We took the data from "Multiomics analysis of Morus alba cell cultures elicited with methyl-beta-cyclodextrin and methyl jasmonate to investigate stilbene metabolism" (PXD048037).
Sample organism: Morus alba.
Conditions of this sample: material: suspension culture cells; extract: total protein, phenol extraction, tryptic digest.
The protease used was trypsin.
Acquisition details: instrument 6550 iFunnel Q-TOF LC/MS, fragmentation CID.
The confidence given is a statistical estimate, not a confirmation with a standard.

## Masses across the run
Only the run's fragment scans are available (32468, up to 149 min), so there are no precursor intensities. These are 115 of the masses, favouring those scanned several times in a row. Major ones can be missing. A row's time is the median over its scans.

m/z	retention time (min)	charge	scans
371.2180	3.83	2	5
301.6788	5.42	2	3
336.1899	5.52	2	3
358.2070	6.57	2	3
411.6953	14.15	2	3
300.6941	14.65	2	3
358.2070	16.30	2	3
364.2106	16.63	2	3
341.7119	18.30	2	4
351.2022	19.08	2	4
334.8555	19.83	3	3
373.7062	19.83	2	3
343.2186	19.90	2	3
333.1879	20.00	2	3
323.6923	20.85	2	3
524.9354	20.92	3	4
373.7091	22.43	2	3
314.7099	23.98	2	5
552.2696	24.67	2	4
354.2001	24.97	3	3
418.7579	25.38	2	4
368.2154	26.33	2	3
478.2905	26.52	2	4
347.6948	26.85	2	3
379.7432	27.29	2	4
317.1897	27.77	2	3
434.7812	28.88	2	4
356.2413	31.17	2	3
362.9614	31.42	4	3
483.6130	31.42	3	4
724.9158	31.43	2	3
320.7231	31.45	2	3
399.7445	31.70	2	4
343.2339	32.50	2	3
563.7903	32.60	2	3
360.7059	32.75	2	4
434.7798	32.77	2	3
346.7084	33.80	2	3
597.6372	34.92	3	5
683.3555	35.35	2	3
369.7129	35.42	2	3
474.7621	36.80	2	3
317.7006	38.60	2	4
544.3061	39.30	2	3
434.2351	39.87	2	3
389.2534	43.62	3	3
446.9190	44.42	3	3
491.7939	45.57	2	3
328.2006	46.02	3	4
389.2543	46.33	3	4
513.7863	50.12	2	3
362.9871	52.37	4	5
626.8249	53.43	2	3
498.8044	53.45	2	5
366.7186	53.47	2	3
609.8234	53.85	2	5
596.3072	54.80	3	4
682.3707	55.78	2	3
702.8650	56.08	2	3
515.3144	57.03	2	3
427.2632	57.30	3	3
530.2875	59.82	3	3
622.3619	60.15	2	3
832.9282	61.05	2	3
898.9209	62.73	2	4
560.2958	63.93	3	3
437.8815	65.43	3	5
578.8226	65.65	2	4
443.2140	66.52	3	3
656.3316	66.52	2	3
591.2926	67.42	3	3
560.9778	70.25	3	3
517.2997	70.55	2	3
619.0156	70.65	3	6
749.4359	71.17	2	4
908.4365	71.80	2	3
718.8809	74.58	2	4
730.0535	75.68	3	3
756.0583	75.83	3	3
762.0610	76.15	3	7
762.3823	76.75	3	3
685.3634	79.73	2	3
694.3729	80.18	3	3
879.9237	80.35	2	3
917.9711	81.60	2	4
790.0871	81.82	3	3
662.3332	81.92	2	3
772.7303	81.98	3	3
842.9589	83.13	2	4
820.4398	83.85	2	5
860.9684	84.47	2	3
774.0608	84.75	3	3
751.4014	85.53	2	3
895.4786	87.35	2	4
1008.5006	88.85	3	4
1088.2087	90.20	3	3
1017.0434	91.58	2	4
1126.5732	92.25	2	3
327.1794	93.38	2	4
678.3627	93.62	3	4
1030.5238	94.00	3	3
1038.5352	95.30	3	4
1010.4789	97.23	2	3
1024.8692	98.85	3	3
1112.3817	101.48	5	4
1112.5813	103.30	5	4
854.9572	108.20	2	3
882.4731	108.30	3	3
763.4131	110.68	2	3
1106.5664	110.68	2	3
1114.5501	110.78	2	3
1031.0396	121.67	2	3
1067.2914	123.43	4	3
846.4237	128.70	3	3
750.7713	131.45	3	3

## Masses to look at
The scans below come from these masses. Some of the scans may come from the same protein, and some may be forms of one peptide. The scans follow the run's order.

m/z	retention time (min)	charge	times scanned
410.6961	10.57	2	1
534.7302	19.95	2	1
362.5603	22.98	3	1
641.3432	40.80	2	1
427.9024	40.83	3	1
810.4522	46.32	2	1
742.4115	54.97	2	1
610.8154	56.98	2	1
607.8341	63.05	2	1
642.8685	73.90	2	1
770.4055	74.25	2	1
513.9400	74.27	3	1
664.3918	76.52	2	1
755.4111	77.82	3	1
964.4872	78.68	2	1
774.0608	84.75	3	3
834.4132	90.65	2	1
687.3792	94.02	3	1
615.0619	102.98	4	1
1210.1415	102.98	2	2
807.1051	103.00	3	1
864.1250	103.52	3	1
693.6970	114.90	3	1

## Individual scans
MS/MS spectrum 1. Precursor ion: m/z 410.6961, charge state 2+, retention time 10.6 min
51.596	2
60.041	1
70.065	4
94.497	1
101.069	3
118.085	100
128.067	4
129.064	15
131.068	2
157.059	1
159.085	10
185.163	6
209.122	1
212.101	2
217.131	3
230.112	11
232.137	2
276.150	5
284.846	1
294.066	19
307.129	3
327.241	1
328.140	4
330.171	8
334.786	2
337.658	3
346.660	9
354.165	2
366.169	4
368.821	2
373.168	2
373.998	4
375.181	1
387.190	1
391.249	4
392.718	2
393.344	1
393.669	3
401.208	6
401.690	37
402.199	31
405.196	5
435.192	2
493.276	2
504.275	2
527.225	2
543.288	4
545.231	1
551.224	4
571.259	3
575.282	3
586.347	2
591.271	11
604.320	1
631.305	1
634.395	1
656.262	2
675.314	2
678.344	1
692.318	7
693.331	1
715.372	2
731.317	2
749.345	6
Rank 1: AGTWEEK
ID confidence: 0.98
From: Activator of Hsp90 ATPase AHSA1-like N-terminal domain-containing protein (L484_020747, W9QUG2, Morus notabilis)
Peak labels: 101.069 is a2, 129.064 is b2, 212.101 is b3-18, 230.112 is b3, 276.150 is y2, 337.658 is y5-18^2+, 346.660 is y5^2+, 366.169 is y6-18^2+, 375.181 is y6^2+, 387.190 is y3-18, 401.690 is precursor-18^2+, 405.196 is y3, 527.225 is b5-18, 545.231 is b5, 591.271 is y4, 656.262 is b6-18, 692.318 is y5, 731.317 is y6-18, 749.345 is y6

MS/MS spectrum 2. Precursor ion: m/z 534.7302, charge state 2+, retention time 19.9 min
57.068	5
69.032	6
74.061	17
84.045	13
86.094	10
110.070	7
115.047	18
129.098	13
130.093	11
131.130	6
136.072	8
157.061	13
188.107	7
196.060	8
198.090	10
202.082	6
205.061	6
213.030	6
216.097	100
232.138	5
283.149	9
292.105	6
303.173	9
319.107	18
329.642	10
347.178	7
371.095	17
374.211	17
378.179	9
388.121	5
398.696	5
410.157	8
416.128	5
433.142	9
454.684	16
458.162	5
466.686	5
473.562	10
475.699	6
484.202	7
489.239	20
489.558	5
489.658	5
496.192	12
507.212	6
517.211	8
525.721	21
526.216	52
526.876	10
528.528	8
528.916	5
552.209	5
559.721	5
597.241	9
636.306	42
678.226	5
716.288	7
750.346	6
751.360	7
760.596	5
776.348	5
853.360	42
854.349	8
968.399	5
Rank 1: TNCNFDAAGR
ID confidence: 0.99
From: Osmotin (V5XVK5, Morus alba)
Peak labels: 74.061 is a1, 198.090 is b2-18, 216.097 is b2, 232.138 is y2, 303.173 is y3, 319.107 is b3, 374.211 is y4, 416.128 is b4-17, 433.142 is b4, 475.699 is y9-17^2+, 484.202 is y9^2+, 489.239 is y5, 525.721 is precursor-18^2+, 526.216 is precursor-17^2+, 636.306 is y6, 678.226 is b6-17, 750.346 is y7, 853.360 is y8

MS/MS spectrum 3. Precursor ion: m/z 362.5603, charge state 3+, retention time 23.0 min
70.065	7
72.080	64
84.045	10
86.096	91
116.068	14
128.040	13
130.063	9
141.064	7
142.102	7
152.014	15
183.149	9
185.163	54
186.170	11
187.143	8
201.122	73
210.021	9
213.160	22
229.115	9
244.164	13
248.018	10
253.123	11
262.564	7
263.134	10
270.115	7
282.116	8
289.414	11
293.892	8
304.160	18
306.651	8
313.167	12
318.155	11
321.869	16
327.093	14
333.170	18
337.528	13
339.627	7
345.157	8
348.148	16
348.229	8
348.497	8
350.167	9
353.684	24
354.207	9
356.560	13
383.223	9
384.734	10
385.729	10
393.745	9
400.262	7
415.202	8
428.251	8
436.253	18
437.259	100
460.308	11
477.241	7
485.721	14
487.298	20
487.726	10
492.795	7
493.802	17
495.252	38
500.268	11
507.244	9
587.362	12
Rank 1: VISTVVSRPK
ID confidence: 0.99
From: Polyphenol oxidase (L484_012127, W9S222, Morus notabilis)
Peak labels: 70.065 is Imm-P, 72.080 is Imm-V, 86.096 is Imm-L/I, 185.163 is a2, 201.122 is IS internal, 213.160 is b2, 244.164 is y2, 356.560 is precursor-18^3+, 383.223 is b4-18, 384.734 is y7-18^2+, 393.745 is y7^2+, 400.262 is y3, 428.251 is y8-18^2+, 437.259 is y8^2+, 487.298 is y4, 493.802 is y9^2+

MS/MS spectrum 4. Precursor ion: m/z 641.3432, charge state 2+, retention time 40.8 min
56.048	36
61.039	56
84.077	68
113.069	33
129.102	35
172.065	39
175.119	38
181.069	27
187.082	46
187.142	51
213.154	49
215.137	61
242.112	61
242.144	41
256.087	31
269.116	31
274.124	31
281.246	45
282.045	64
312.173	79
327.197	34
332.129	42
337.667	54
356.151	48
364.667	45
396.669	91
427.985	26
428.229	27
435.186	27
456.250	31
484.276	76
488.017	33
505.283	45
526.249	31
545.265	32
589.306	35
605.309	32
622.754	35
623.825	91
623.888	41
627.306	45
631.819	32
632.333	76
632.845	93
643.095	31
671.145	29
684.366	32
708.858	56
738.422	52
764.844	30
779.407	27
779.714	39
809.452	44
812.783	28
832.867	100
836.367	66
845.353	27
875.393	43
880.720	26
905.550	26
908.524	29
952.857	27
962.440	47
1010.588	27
Rank 1: NGTTVAAELIHR
ID confidence: 0.90
From: Mitochondrial outer membrane protein porin 4 (L484_001184, W9T279, Morus notabilis)
Peak labels: 175.119 is y1, 256.087 is b3-17, 312.173 is y2, 356.151 is b4-18, 505.283 is y9^2+, 526.249 is b6-18, 632.333 is precursor-18^2+, 632.845 is precursor-17^2+, 738.422 is y6, 809.452 is y7, 908.524 is y8

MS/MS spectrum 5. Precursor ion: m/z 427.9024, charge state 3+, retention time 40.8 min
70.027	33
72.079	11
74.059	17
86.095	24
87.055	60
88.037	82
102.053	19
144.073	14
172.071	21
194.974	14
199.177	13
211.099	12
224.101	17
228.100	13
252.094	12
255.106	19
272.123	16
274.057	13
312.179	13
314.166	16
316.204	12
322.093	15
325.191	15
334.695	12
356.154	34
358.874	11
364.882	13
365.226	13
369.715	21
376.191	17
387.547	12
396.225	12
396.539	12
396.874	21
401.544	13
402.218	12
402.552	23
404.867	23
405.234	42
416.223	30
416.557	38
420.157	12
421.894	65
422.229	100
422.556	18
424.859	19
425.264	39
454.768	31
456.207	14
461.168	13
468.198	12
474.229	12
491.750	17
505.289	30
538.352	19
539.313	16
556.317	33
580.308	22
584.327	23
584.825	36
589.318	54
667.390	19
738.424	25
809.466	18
The same neutral mass as scan 4, in a different charge state and at about the same time. Recurring here: scan 4's y2, y6, y7 and y9^2+.
Rank 1: NGTTVAAELIHR
ID confidence: 0.99
From: Mitochondrial outer membrane protein porin 4 (L484_001184, W9T279, Morus notabilis)
Peak labels: 72.079 is Imm-V, 74.059 is Imm-T, 86.095 is Imm-L/I, 87.055 is a1, 172.071 is b2, 255.106 is b3-18, 272.123 is AAE internal, 312.179 is y2, 325.191 is y5-18^2+, 356.154 is b4-18, 369.715 is y6^2+, 396.225 is y7-18^2+, 405.234 is y7^2+, 421.894 is precursor-18^3+, 422.229 is precursor-17^3+, 425.264 is y3, 454.768 is y8^2+, 456.207 is b5-17, 505.289 is y9^2+, 538.352 is y4, 584.327 is y11^2+, 667.390 is y5, 738.424 is y6, 809.466 is y7

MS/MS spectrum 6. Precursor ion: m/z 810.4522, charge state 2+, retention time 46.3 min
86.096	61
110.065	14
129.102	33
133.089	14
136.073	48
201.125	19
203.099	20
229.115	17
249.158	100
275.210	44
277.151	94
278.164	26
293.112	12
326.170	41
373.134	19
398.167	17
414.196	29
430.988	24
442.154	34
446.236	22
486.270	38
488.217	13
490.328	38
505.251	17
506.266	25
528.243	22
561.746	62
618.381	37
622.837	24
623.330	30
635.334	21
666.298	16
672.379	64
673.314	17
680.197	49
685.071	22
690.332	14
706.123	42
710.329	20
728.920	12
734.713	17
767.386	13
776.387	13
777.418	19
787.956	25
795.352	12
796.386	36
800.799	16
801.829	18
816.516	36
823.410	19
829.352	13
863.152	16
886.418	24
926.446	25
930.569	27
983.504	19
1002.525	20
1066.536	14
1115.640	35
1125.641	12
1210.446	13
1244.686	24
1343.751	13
Rank 1: YIVENANVVETIKK
ID confidence: 0.99
From: Chalcone-flavonone isomerase family protein (CHI3, A0A0M4KLL4, Morus alba)
Peak labels: 86.096 is Imm-L/I, 129.102 is y1-18, 136.073 is Imm-Y, 249.158 is a2, 275.210 is y2, 277.151 is b2, 414.196 is VENA internal, 618.381 is y5, 622.837 is y11^2+, 672.379 is y12^2+, 673.314 is b6-17, 728.920 is y13^2+, 816.516 is y7, 886.418 is b8-17, 930.569 is y8, 1002.525 is b9, 1115.640 is y10, 1244.686 is y11, 1343.751 is y12

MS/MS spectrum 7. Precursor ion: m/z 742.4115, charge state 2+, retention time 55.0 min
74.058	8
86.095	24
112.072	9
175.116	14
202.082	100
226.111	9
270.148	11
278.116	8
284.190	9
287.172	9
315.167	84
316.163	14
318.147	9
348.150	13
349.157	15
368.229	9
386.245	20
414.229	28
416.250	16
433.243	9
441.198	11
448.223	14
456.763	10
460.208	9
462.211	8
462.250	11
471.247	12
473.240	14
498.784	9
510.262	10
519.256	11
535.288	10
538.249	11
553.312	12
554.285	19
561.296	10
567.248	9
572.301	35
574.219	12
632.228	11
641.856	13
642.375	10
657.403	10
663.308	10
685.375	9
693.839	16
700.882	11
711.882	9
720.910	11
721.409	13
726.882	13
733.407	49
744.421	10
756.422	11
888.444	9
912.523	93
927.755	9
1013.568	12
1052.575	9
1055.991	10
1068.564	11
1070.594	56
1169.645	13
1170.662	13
Rank 1: SNIVGTPASQLLQR
ID confidence: 0.90
From: Bifunctional protein FolD (L484_006559, W9RX84, Morus notabilis)
Peak labels: 86.095 is Imm-L/I, 175.116 is y1, 202.082 is b2, 287.172 is a3, 315.167 is b3, 414.229 is b4, 456.763 is y8^2+, 471.247 is b5, 498.784 is y9-17^2+, 554.285 is b6-18, 572.301 is b6, 657.403 is y5, 733.407 is precursor-18^2+, 744.421 is y6, 912.523 is y8, 1013.568 is y9, 1052.575 is y10-18, 1068.564 is b11, 1070.594 is y10, 1169.645 is y11

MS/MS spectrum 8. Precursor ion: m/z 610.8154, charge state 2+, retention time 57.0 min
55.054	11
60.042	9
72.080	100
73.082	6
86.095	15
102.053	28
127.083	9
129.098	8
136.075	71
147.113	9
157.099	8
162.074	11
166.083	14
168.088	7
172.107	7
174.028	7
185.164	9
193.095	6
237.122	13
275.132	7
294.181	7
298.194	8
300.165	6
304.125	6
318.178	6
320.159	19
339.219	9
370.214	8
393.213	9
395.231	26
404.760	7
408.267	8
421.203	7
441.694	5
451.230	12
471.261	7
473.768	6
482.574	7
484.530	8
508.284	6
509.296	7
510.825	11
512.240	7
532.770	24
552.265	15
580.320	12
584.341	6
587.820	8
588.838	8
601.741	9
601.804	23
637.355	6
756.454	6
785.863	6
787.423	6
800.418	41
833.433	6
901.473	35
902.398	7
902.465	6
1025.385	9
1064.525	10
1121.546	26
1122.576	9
Rank 1: VGYTYELTFK
ID confidence: 0.99
From: Activator of Hsp90 ATPase AHSA1-like N-terminal domain-containing protein (L484_020747, W9QUG2, Morus notabilis)
Peak labels: 72.080 is Imm-V, 73.082 is Imm-V 13C, 86.095 is Imm-L/I, 136.075 is Imm-Y, 147.113 is y1, 157.099 is b2, 294.181 is y2, 320.159 is b3, 393.213 is a4, 395.231 is y3, 421.203 is b4, 451.230 is y7^2+, 532.770 is y8^2+, 552.265 is y9-18^2+, 601.804 is precursor-18^2+, 637.355 is y5, 800.418 is y6, 901.473 is y7, 1064.525 is y8, 1121.546 is y9

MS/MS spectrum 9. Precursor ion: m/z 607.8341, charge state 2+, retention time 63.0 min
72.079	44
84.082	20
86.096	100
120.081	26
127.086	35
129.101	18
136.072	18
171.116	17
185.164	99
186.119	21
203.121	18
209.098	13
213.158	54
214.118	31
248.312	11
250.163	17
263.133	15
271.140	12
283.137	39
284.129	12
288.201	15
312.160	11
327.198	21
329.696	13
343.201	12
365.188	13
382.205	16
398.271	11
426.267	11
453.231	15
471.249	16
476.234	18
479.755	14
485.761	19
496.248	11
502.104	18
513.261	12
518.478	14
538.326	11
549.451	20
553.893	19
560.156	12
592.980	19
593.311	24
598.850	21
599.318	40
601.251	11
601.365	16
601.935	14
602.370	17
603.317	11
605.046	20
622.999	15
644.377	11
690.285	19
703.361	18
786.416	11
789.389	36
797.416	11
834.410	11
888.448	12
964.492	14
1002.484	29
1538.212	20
Rank 1: VLNVGEELWR
ID confidence: 0.90
From: Uncharacterized protein (L484_019245, W9QR18, Morus notabilis)
Peak labels: 72.079 is Imm-V, 86.096 is Imm-L/I, 185.164 is a2, 213.158 is b2, 327.198 is b3, 398.271 is a4, 426.267 is b4, 599.318 is precursor-17^2+, 603.317 is y4, 789.389 is y6, 888.448 is y7, 1002.484 is y8

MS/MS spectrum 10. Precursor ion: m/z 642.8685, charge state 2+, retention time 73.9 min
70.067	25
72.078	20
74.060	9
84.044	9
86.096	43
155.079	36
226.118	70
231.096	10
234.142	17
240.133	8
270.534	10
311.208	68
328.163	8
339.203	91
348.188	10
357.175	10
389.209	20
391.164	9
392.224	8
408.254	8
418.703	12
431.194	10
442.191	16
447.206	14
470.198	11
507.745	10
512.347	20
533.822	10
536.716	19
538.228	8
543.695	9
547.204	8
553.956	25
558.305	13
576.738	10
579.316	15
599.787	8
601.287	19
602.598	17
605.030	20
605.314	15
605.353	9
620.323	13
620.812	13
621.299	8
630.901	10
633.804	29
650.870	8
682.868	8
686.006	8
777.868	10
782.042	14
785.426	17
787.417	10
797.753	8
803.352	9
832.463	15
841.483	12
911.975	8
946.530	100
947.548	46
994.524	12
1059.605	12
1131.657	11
Rank 1: no reliable match

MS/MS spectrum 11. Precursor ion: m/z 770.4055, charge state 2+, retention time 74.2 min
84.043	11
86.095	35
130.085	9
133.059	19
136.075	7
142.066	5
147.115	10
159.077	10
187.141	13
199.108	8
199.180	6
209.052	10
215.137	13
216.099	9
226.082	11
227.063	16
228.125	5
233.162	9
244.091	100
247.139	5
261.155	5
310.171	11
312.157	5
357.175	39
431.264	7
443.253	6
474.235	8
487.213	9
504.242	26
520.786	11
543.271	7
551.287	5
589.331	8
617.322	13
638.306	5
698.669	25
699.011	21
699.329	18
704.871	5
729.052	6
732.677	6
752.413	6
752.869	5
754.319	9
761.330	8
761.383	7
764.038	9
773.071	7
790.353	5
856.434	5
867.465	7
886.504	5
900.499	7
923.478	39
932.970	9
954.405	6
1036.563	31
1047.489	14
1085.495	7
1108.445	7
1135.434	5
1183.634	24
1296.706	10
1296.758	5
Rank 1: DQIFIGDLNTIYK
ID confidence: 0.99
From: Mitochondrial outer membrane protein porin 4 (L484_001184, W9T279, Morus notabilis)
Peak labels: 84.043 is Imm-Q-17, 86.095 is Imm-L/I, 130.085 is y1-17, 136.075 is Imm-Y, 147.115 is y1, 187.141 is TI-28 internal, 215.137 is TI internal, 216.099 is a2, 226.082 is b2-18, 227.063 is b2-17, 244.091 is b2, 310.171 is y2, 357.175 is b3, 431.264 is IFIG internal, 487.213 is b4-17, 504.242 is b4, 589.331 is a5, 617.322 is b5, 761.383 is precursor-18^2+, 923.478 is y8, 1036.563 is y9, 1183.634 is y10, 1296.706 is y11

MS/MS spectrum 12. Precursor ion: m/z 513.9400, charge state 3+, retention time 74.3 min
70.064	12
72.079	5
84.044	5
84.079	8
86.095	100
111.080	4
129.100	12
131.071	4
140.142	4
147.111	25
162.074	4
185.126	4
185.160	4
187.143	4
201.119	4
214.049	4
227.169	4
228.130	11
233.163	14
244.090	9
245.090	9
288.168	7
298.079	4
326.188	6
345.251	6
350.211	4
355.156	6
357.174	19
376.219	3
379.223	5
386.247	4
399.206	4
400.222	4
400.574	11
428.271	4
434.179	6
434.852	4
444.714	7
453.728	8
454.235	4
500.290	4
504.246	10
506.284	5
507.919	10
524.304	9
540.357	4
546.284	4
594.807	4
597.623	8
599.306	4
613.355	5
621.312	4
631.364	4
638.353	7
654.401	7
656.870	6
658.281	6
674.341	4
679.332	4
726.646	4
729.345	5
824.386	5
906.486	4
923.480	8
Same neutral mass as scan 11, in a different charge state and at about the same time. Recurring here: scan 11's b2, b3, b4, y1 and y8.
Rank 1: DQIFIGDLNTIYK
ID confidence: 0.99
From: Mitochondrial outer membrane protein porin 4 (L484_001184, W9T279, Morus notabilis)
Peak labels: 84.044 is Imm-Q-17, 84.079 is Imm-K-17, 86.095 is Imm-L/I, 129.100 is y1-18, 147.111 is y1, 228.130 is LN internal, 244.090 is b2, 357.174 is b3, 376.219 is y6^2+, 453.728 is y8-17^2+, 504.246 is b4, 506.284 is y4-18, 524.304 is y4, 599.306 is b5-18, 621.312 is y5-17, 638.353 is y5, 674.341 is b6, 923.480 is y8

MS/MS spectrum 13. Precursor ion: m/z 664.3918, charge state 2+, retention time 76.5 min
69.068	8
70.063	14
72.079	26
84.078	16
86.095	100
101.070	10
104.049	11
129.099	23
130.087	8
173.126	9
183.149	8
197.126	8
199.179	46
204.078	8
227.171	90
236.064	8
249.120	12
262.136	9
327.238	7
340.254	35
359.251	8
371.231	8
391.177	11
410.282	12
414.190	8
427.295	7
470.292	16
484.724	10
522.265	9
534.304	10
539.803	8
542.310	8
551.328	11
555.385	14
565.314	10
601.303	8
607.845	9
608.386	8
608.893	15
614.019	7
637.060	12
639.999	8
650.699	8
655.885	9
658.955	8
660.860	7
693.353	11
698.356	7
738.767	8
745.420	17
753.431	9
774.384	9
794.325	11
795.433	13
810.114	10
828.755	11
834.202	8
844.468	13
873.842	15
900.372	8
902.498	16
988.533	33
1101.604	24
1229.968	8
Rank 1: LLISGVGALIEDK
ID confidence: 0.99
From: ATP-dependent zinc metalloprotease FTSH 4 (L484_019494, W9R3M1, Morus notabilis)
Peak labels: 72.079 is Imm-V, 84.078 is Imm-K-17, 86.095 is Imm-L/I, 129.099 is y1-18, 130.087 is y1-17, 199.179 is a2, 227.171 is b2, 262.136 is y2, 340.254 is b3, 391.177 is y3, 607.845 is y12^2+, 655.885 is precursor-17^2+, 844.468 is y8, 988.533 is y10, 1101.604 is y11

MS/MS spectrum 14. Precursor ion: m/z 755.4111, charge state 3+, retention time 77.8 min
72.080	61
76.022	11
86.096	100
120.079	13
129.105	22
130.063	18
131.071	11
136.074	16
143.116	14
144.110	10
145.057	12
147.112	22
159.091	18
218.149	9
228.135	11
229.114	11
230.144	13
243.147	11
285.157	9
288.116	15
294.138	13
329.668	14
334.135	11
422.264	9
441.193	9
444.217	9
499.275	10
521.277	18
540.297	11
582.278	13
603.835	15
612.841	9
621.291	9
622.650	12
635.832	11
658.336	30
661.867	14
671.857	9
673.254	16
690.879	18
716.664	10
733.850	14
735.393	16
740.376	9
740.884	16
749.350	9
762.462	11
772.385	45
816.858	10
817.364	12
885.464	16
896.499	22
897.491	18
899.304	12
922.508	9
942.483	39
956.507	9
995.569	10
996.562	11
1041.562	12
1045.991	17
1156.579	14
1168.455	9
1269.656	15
Rank 1: GSWIKPGAVVIDVGINPVEDAK
ID confidence: 0.99
From: Bifunctional protein FolD (L484_006559, W9RX84, Morus notabilis)
Peak labels: 72.080 is Imm-V, 86.096 is Imm-L/I, 145.057 is b2, 147.112 is y1, 159.091 is Imm-W, 218.149 is y2, 329.668 is y6^2+, 441.193 is PVED internal, 444.217 is b4, 521.277 is y10^2+, 603.835 is b12-17^2+, 658.336 is y6, 661.867 is b13^2+, 772.385 is y7, 885.464 is y8, 896.499 is b9, 942.483 is y9, 995.569 is b10, 1041.562 is y10, 1156.579 is y11, 1269.656 is y12

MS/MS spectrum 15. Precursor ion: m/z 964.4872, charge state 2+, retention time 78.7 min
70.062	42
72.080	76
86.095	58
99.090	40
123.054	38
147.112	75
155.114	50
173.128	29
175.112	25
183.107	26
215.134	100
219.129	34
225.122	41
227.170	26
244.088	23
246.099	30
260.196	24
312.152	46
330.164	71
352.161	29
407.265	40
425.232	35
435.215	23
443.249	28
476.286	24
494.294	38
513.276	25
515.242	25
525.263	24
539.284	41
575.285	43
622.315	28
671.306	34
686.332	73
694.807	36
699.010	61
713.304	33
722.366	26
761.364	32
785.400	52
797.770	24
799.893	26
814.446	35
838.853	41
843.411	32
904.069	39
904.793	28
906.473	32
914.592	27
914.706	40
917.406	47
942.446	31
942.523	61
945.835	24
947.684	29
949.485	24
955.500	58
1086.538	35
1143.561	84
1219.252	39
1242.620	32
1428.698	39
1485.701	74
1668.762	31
Rank 1: ELSLGGEVGFDTASASFIK
ID confidence: 0.99
From: Mitochondrial outer membrane protein porin 4 (L484_001184, W9T279, Morus notabilis)
Peak labels: 72.080 is Imm-V, 86.095 is Imm-L/I, 147.112 is y1, 215.134 is a2, 225.122 is b2-18, 260.196 is y2, 312.152 is b3-18, 330.164 is b3, 407.265 is y3, 425.232 is b4-18, 443.249 is b4, 476.286 is y4-18, 494.294 is y4, 539.284 is b6-18, 686.332 is b7, 785.400 is b8, 799.893 is y16^2+, 843.411 is y17^2+, 1086.538 is y10, 1143.561 is y11, 1242.620 is y12, 1428.698 is y14, 1485.701 is y15, 1668.762 is b17

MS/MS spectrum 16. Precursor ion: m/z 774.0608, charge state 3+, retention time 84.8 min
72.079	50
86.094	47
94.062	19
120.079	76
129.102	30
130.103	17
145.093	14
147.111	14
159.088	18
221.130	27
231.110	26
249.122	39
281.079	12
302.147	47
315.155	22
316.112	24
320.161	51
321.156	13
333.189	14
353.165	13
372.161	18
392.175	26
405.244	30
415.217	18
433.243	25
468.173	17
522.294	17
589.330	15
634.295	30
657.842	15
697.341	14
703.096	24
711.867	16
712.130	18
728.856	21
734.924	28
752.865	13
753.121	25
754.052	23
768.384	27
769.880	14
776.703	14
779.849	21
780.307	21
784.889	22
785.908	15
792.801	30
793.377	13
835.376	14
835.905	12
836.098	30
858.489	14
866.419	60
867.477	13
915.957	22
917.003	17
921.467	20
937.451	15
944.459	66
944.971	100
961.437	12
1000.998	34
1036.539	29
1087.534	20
Rank 1: FTAIGVYLDSEAVNHLEQWK
ID confidence: 0.90
From: Chalcone-flavonone isomerase family protein (CHI3, A0A0M4KLL4, Morus alba)
Peak labels: 72.079 is Imm-V, 86.094 is Imm-L/I, 120.079 is Imm-F, 129.102 is y1-18, 147.111 is y1, 221.130 is a2, 231.110 is b2-18, 249.122 is b2, 302.147 is b3-18, 320.161 is b3, 333.189 is y2, 433.243 is b4, 589.330 is b6, 768.384 is precursor-17^3+, 784.889 is y13^2+, 866.419 is y14^2+, 915.957 is y15^2+, 921.467 is b17-18^2+, 937.451 is y7-17, 944.459 is y16^2+, 1000.998 is y17^2+, 1036.539 is y18^2+, 1087.534 is b19^2+

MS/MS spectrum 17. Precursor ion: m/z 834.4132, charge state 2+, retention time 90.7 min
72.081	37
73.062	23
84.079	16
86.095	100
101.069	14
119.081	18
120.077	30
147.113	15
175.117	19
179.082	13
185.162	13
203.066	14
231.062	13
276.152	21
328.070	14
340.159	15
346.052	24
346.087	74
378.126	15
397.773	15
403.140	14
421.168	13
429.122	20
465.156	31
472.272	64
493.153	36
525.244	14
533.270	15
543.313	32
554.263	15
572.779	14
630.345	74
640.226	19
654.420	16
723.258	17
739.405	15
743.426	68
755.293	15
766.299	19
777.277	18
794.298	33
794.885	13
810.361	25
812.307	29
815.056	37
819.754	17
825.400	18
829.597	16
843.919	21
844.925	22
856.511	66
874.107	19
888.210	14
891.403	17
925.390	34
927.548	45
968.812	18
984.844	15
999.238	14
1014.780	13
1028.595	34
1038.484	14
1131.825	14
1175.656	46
Rank 1: DDDFFTALISAPVEK
ID confidence: 0.99
From: Chalcone-flavonone isomerase family protein (CHI3, A0A0M4KLL4, Morus alba)
Peak labels: 72.081 is Imm-V, 84.079 is Imm-K-17, 86.095 is Imm-L/I, 147.113 is y1, 203.066 is a2, 231.062 is b2, 276.152 is y2, 346.087 is b3, 378.126 is DDF internal, 465.156 is a4, 472.272 is y4, 493.153 is b4, 543.313 is y5, 630.345 is y6, 640.226 is b5, 723.258 is b6-18, 743.426 is y7, 794.298 is b7-18, 812.307 is b7, 825.400 is precursor-18^2+, 856.511 is y8, 925.390 is b8, 927.548 is y9, 1028.595 is y10, 1038.484 is b9, 1175.656 is y11

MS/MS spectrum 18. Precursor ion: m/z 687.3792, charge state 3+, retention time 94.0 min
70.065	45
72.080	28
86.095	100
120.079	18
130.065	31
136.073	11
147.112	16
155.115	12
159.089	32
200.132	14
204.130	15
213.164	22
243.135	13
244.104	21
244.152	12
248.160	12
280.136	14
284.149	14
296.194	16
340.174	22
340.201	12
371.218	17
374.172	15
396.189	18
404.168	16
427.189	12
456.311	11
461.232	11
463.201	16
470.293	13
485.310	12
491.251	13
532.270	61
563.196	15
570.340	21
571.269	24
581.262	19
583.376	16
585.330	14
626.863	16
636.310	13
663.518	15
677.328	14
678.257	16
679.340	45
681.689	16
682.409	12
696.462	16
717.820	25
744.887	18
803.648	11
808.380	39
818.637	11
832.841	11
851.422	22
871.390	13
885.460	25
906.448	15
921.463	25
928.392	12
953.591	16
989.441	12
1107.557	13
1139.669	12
Rank 1: IKELVLSIGWLEFPSSGGK
ID confidence: 0.90
From: Activator of Hsp90 ATPase AHSA1-like N-terminal domain-containing protein (L484_020747, W9QUG2, Morus notabilis)
Peak labels: 70.065 is Imm-P, 72.080 is Imm-V, 86.095 is Imm-L/I, 120.079 is Imm-F, 147.112 is y1, 159.089 is Imm-W, 204.130 is y2, 243.135 is EL internal, 340.174 is y7^2+, 374.172 is EFP internal, 396.189 is y8-17^2+, 461.232 is y9^2+, 470.293 is KELV internal, 532.270 is y6, 570.340 is b10^2+, 583.376 is b5, 679.340 is y7, 682.409 is b12-18^2+, 696.462 is b6, 808.380 is y8, 921.463 is y9, 953.591 is b9, 1107.557 is y10, 1139.669 is b10

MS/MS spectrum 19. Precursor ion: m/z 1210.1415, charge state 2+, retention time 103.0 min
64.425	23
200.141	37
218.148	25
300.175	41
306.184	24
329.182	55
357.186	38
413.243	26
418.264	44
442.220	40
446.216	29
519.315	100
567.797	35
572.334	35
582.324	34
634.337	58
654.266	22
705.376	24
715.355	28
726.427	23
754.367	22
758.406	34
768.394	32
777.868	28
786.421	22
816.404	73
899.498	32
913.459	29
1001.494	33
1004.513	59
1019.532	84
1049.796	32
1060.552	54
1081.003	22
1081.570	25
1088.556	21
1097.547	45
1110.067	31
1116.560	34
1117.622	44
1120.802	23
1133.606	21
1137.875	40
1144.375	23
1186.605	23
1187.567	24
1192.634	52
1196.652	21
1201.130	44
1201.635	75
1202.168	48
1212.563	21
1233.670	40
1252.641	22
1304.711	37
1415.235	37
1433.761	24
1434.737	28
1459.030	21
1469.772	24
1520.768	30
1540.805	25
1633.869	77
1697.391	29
Rank 1: WLLGGTSALSEATISNLADTLSAK
ID confidence: 0.99
From: Chalcone-flavonone isomerase family protein (CHI3, A0A0M4KLL4, Morus alba)
Peak labels: 200.141 is y2-18, 218.148 is y2, 300.175 is b2, 329.182 is LGGT internal, 418.264 is y4, 519.315 is y5, 634.337 is y6, 705.376 is y7, 768.394 is b8-18, 786.421 is b8, 899.498 is b9, 1019.532 is y10, 1060.552 is y22^2+, 1097.547 is b11-18, 1186.605 is b12, 1201.130 is precursor-18^2+, 1201.635 is precursor-17^2+, 1233.670 is y12, 1304.711 is y13, 1433.761 is y14, 1469.772 is b15-18, 1520.768 is y15, 1633.869 is y16

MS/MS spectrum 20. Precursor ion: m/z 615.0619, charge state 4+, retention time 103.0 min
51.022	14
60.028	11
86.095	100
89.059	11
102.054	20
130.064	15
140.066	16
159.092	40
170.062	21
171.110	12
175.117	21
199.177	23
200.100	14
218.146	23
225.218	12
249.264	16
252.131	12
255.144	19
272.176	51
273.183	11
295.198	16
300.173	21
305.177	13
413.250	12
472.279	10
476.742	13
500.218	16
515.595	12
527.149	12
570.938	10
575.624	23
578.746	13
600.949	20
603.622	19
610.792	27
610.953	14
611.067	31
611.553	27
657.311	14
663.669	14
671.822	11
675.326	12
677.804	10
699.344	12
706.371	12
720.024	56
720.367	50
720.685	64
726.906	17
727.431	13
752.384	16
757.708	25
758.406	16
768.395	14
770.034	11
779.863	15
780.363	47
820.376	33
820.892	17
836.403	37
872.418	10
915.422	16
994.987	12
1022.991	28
Rank 1: no peptide assigned

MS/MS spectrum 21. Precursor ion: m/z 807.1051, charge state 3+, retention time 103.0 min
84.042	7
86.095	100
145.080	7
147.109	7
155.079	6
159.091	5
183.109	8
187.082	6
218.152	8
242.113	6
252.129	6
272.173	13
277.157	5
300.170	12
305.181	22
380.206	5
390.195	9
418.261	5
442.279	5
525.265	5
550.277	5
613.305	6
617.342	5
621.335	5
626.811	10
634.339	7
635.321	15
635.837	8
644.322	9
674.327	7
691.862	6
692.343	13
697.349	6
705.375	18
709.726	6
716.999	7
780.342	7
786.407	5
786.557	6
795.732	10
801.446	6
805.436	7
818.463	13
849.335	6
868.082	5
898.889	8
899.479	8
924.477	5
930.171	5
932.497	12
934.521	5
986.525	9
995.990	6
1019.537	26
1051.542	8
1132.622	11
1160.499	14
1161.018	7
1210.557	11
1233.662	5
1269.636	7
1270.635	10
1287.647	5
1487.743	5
Same neutral mass as scan 19, in a different charge state and at about the same time. Shared peaks include scan 19's b2, b8, y2, y4, y6, y7, y10 and y12.
Rank 1: WLLGGTSALSEATISNLADTLSAK
ID confidence: 0.90
From: Chalcone-flavonone isomerase family protein (CHI3, A0A0M4KLL4, Morus alba)
Peak labels: 86.095 is Imm-L/I, 159.091 is Imm-W, 218.152 is y2, 272.173 is a2, 300.170 is b2, 305.181 is y3, 418.261 is y4, 617.342 is y12^2+, 634.339 is y6, 705.375 is y7, 786.407 is b8, 801.446 is y8-17, 818.463 is y8, 932.497 is y9, 986.525 is b10, 1019.537 is y10, 1051.542 is y22-18^2+, 1132.622 is y11, 1233.662 is y12, 1269.636 is b13-18, 1287.647 is b13

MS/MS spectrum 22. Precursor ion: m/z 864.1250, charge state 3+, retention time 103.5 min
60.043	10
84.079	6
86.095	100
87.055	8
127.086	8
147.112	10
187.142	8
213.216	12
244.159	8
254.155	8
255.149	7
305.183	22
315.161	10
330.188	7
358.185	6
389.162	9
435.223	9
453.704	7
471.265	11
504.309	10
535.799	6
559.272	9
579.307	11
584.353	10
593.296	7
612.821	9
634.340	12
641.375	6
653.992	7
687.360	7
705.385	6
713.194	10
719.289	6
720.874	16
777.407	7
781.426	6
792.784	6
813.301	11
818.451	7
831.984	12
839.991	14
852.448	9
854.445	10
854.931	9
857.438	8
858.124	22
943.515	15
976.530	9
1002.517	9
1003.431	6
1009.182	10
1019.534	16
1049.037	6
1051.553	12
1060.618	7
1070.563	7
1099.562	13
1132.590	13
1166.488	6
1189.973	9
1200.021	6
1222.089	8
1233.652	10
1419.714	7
Against scan 21, the neutral mass is about 171.06 Da heavier. Shared peaks include that scan's y3, y6, y7, y8, y10 and y12.
Rank 1: K[Carbamyl]WLLGGTSALSEATISNLADTLSAK
ID confidence: 0.85
Other candidates: anything else 0.15
From: Chalcone-flavonone isomerase family protein (CHI3, A0A0M4KLL4, Morus alba)
Peak labels: 60.043 is Imm-S, 84.079 is Imm-K-17, 86.095 is Imm-L/I, 87.055 is Imm-N, 147.112 is y1, 305.183 is y3, 330.188 is a2, 358.185 is b2, 389.162 is SEAT internal, 435.223 is b8-17^2+, 471.265 is b3, 535.799 is b10^2+, 584.353 is b4, 634.340 is y6, 641.375 is b5, 687.360 is y7-18, 705.385 is y7, 720.874 is b14-18^2+, 777.407 is b15-18^2+, 781.426 is b7-18, 818.451 is y8, 858.124 is precursor-18^3+, 943.515 is b18^2+, 1002.517 is y10-17, 1019.534 is y10, 1051.553 is y22-18^2+, 1233.652 is y12

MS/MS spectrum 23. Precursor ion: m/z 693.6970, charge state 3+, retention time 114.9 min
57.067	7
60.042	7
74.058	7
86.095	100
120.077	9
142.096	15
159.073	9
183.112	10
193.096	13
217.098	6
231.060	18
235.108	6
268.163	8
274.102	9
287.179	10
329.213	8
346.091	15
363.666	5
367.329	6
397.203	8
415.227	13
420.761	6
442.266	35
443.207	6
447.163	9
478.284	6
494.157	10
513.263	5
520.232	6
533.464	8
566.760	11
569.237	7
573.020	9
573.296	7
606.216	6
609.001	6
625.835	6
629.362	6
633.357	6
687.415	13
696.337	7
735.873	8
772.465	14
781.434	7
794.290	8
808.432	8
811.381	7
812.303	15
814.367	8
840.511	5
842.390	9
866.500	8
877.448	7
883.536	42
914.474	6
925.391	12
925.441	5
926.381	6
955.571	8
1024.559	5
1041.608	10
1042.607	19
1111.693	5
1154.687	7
Rank 1: DDDFFTALISAPVEK[Carbamyl]LVR
ID confidence: 0.40
Other candidates: anything else 0.60
From: Chalcone-flavonone isomerase family protein (CHI3, A0A0M4KLL4, Morus alba), if the peptide is right
Peak labels: 86.095 is Imm-L/I, 231.060 is b2, 268.163 is APV internal, 346.091 is b3, 442.266 is y7^2+, 687.415 is y5, 794.290 is b7-18, 812.303 is b7, 866.500 is y7-17, 883.536 is y7, 925.391 is b8, 1024.559 is y9-17, 1041.608 is y9, 1154.687 is y10

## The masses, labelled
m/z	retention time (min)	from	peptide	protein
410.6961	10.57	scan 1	AGTWEEK	Activator of Hsp90 ATPase AHSA1-like N-terminal domain-containing protein (W9QUG2)
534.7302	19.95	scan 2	TNCNFDAAGR	Osmotin (V5XVK5)
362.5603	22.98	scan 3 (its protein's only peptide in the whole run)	VISTVVSRPK	Polyphenol oxidase (W9S222) (rests on one peptide)
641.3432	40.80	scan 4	NGTTVAAELIHR	Mitochondrial outer membrane protein porin 4 (W9T279)
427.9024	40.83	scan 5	NGTTVAAELIHR	Mitochondrial outer membrane protein porin 4 (W9T279)
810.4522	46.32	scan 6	YIVENANVVETIKK	CHI3
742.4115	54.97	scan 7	SNIVGTPASQLLQR	Bifunctional protein FolD (W9RX84)
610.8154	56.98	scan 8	VGYTYELTFK	Activator of Hsp90 ATPase AHSA1-like N-terminal domain-containing protein (W9QUG2)
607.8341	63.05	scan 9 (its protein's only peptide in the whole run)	VLNVGEELWR	Uncharacterized protein (W9QR18) (rests on one peptide)
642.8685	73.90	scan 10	no label	-
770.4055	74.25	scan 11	DQIFIGDLNTIYK	Mitochondrial outer membrane protein porin 4 (W9T279)
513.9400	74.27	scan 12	DQIFIGDLNTIYK	Mitochondrial outer membrane protein porin 4 (W9T279)
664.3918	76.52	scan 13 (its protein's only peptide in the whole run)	LLISGVGALIEDK	ATP-dependent zinc metalloprotease FTSH 4 (W9R3M1) (rests on one peptide)
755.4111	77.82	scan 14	GSWIKPGAVVIDVGINPVEDAK	Bifunctional protein FolD (W9RX84)
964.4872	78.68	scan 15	ELSLGGEVGFDTASASFIK	Mitochondrial outer membrane protein porin 4 (W9T279)
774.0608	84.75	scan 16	FTAIGVYLDSEAVNHLEQWK	CHI3
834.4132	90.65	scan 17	DDDFFTALISAPVEK	CHI3
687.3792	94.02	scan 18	IKELVLSIGWLEFPSSGGK	Activator of Hsp90 ATPase AHSA1-like N-terminal domain-containing protein (W9QUG2)
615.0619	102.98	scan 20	no label	-
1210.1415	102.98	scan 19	WLLGGTSALSEATISNLADTLSAK	CHI3
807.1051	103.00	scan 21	WLLGGTSALSEATISNLADTLSAK	CHI3
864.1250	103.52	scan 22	K[Carbamyl]WLLGGTSALSEATISNLADTLSAK	CHI3
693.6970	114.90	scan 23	DDDFFTALISAPVEK[Carbamyl]LVR (only a guess)	CHI3, if the peptide is right

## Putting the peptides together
- Scans 1, 8 and 18: 3 peptides of Activator of Hsp90 ATPase AHSA1-like N-terminal domain-containing protein (L484_020747, W9QUG2, Morus notabilis). These scans cover residues 79-85, 95-113 and 137-146 of its 194 residues.
- Scans 4, 5, 11, 12 and 15: 3 peptides of Mitochondrial outer membrane protein porin 4 (L484_001184, W9T279, Morus notabilis). These scans cover residues 121-133, 211-229 and 266-277 of its 348 residues.
- Scans 6, 16, 17, 19, 21 and 22: 5 peptides of Chalcone-flavonone isomerase family protein (CHI3, A0A0M4KLL4, Morus alba). These scans cover residues 42-61, 71-85 and 169-206 of its 208 residues. Scan 23 may belong here too.
- Scans 7 and 14: 2 peptides of Bifunctional protein FolD (L484_006559, W9RX84, Morus notabilis). These scans cover residues 245-258 and 295-316 of its 369 residues.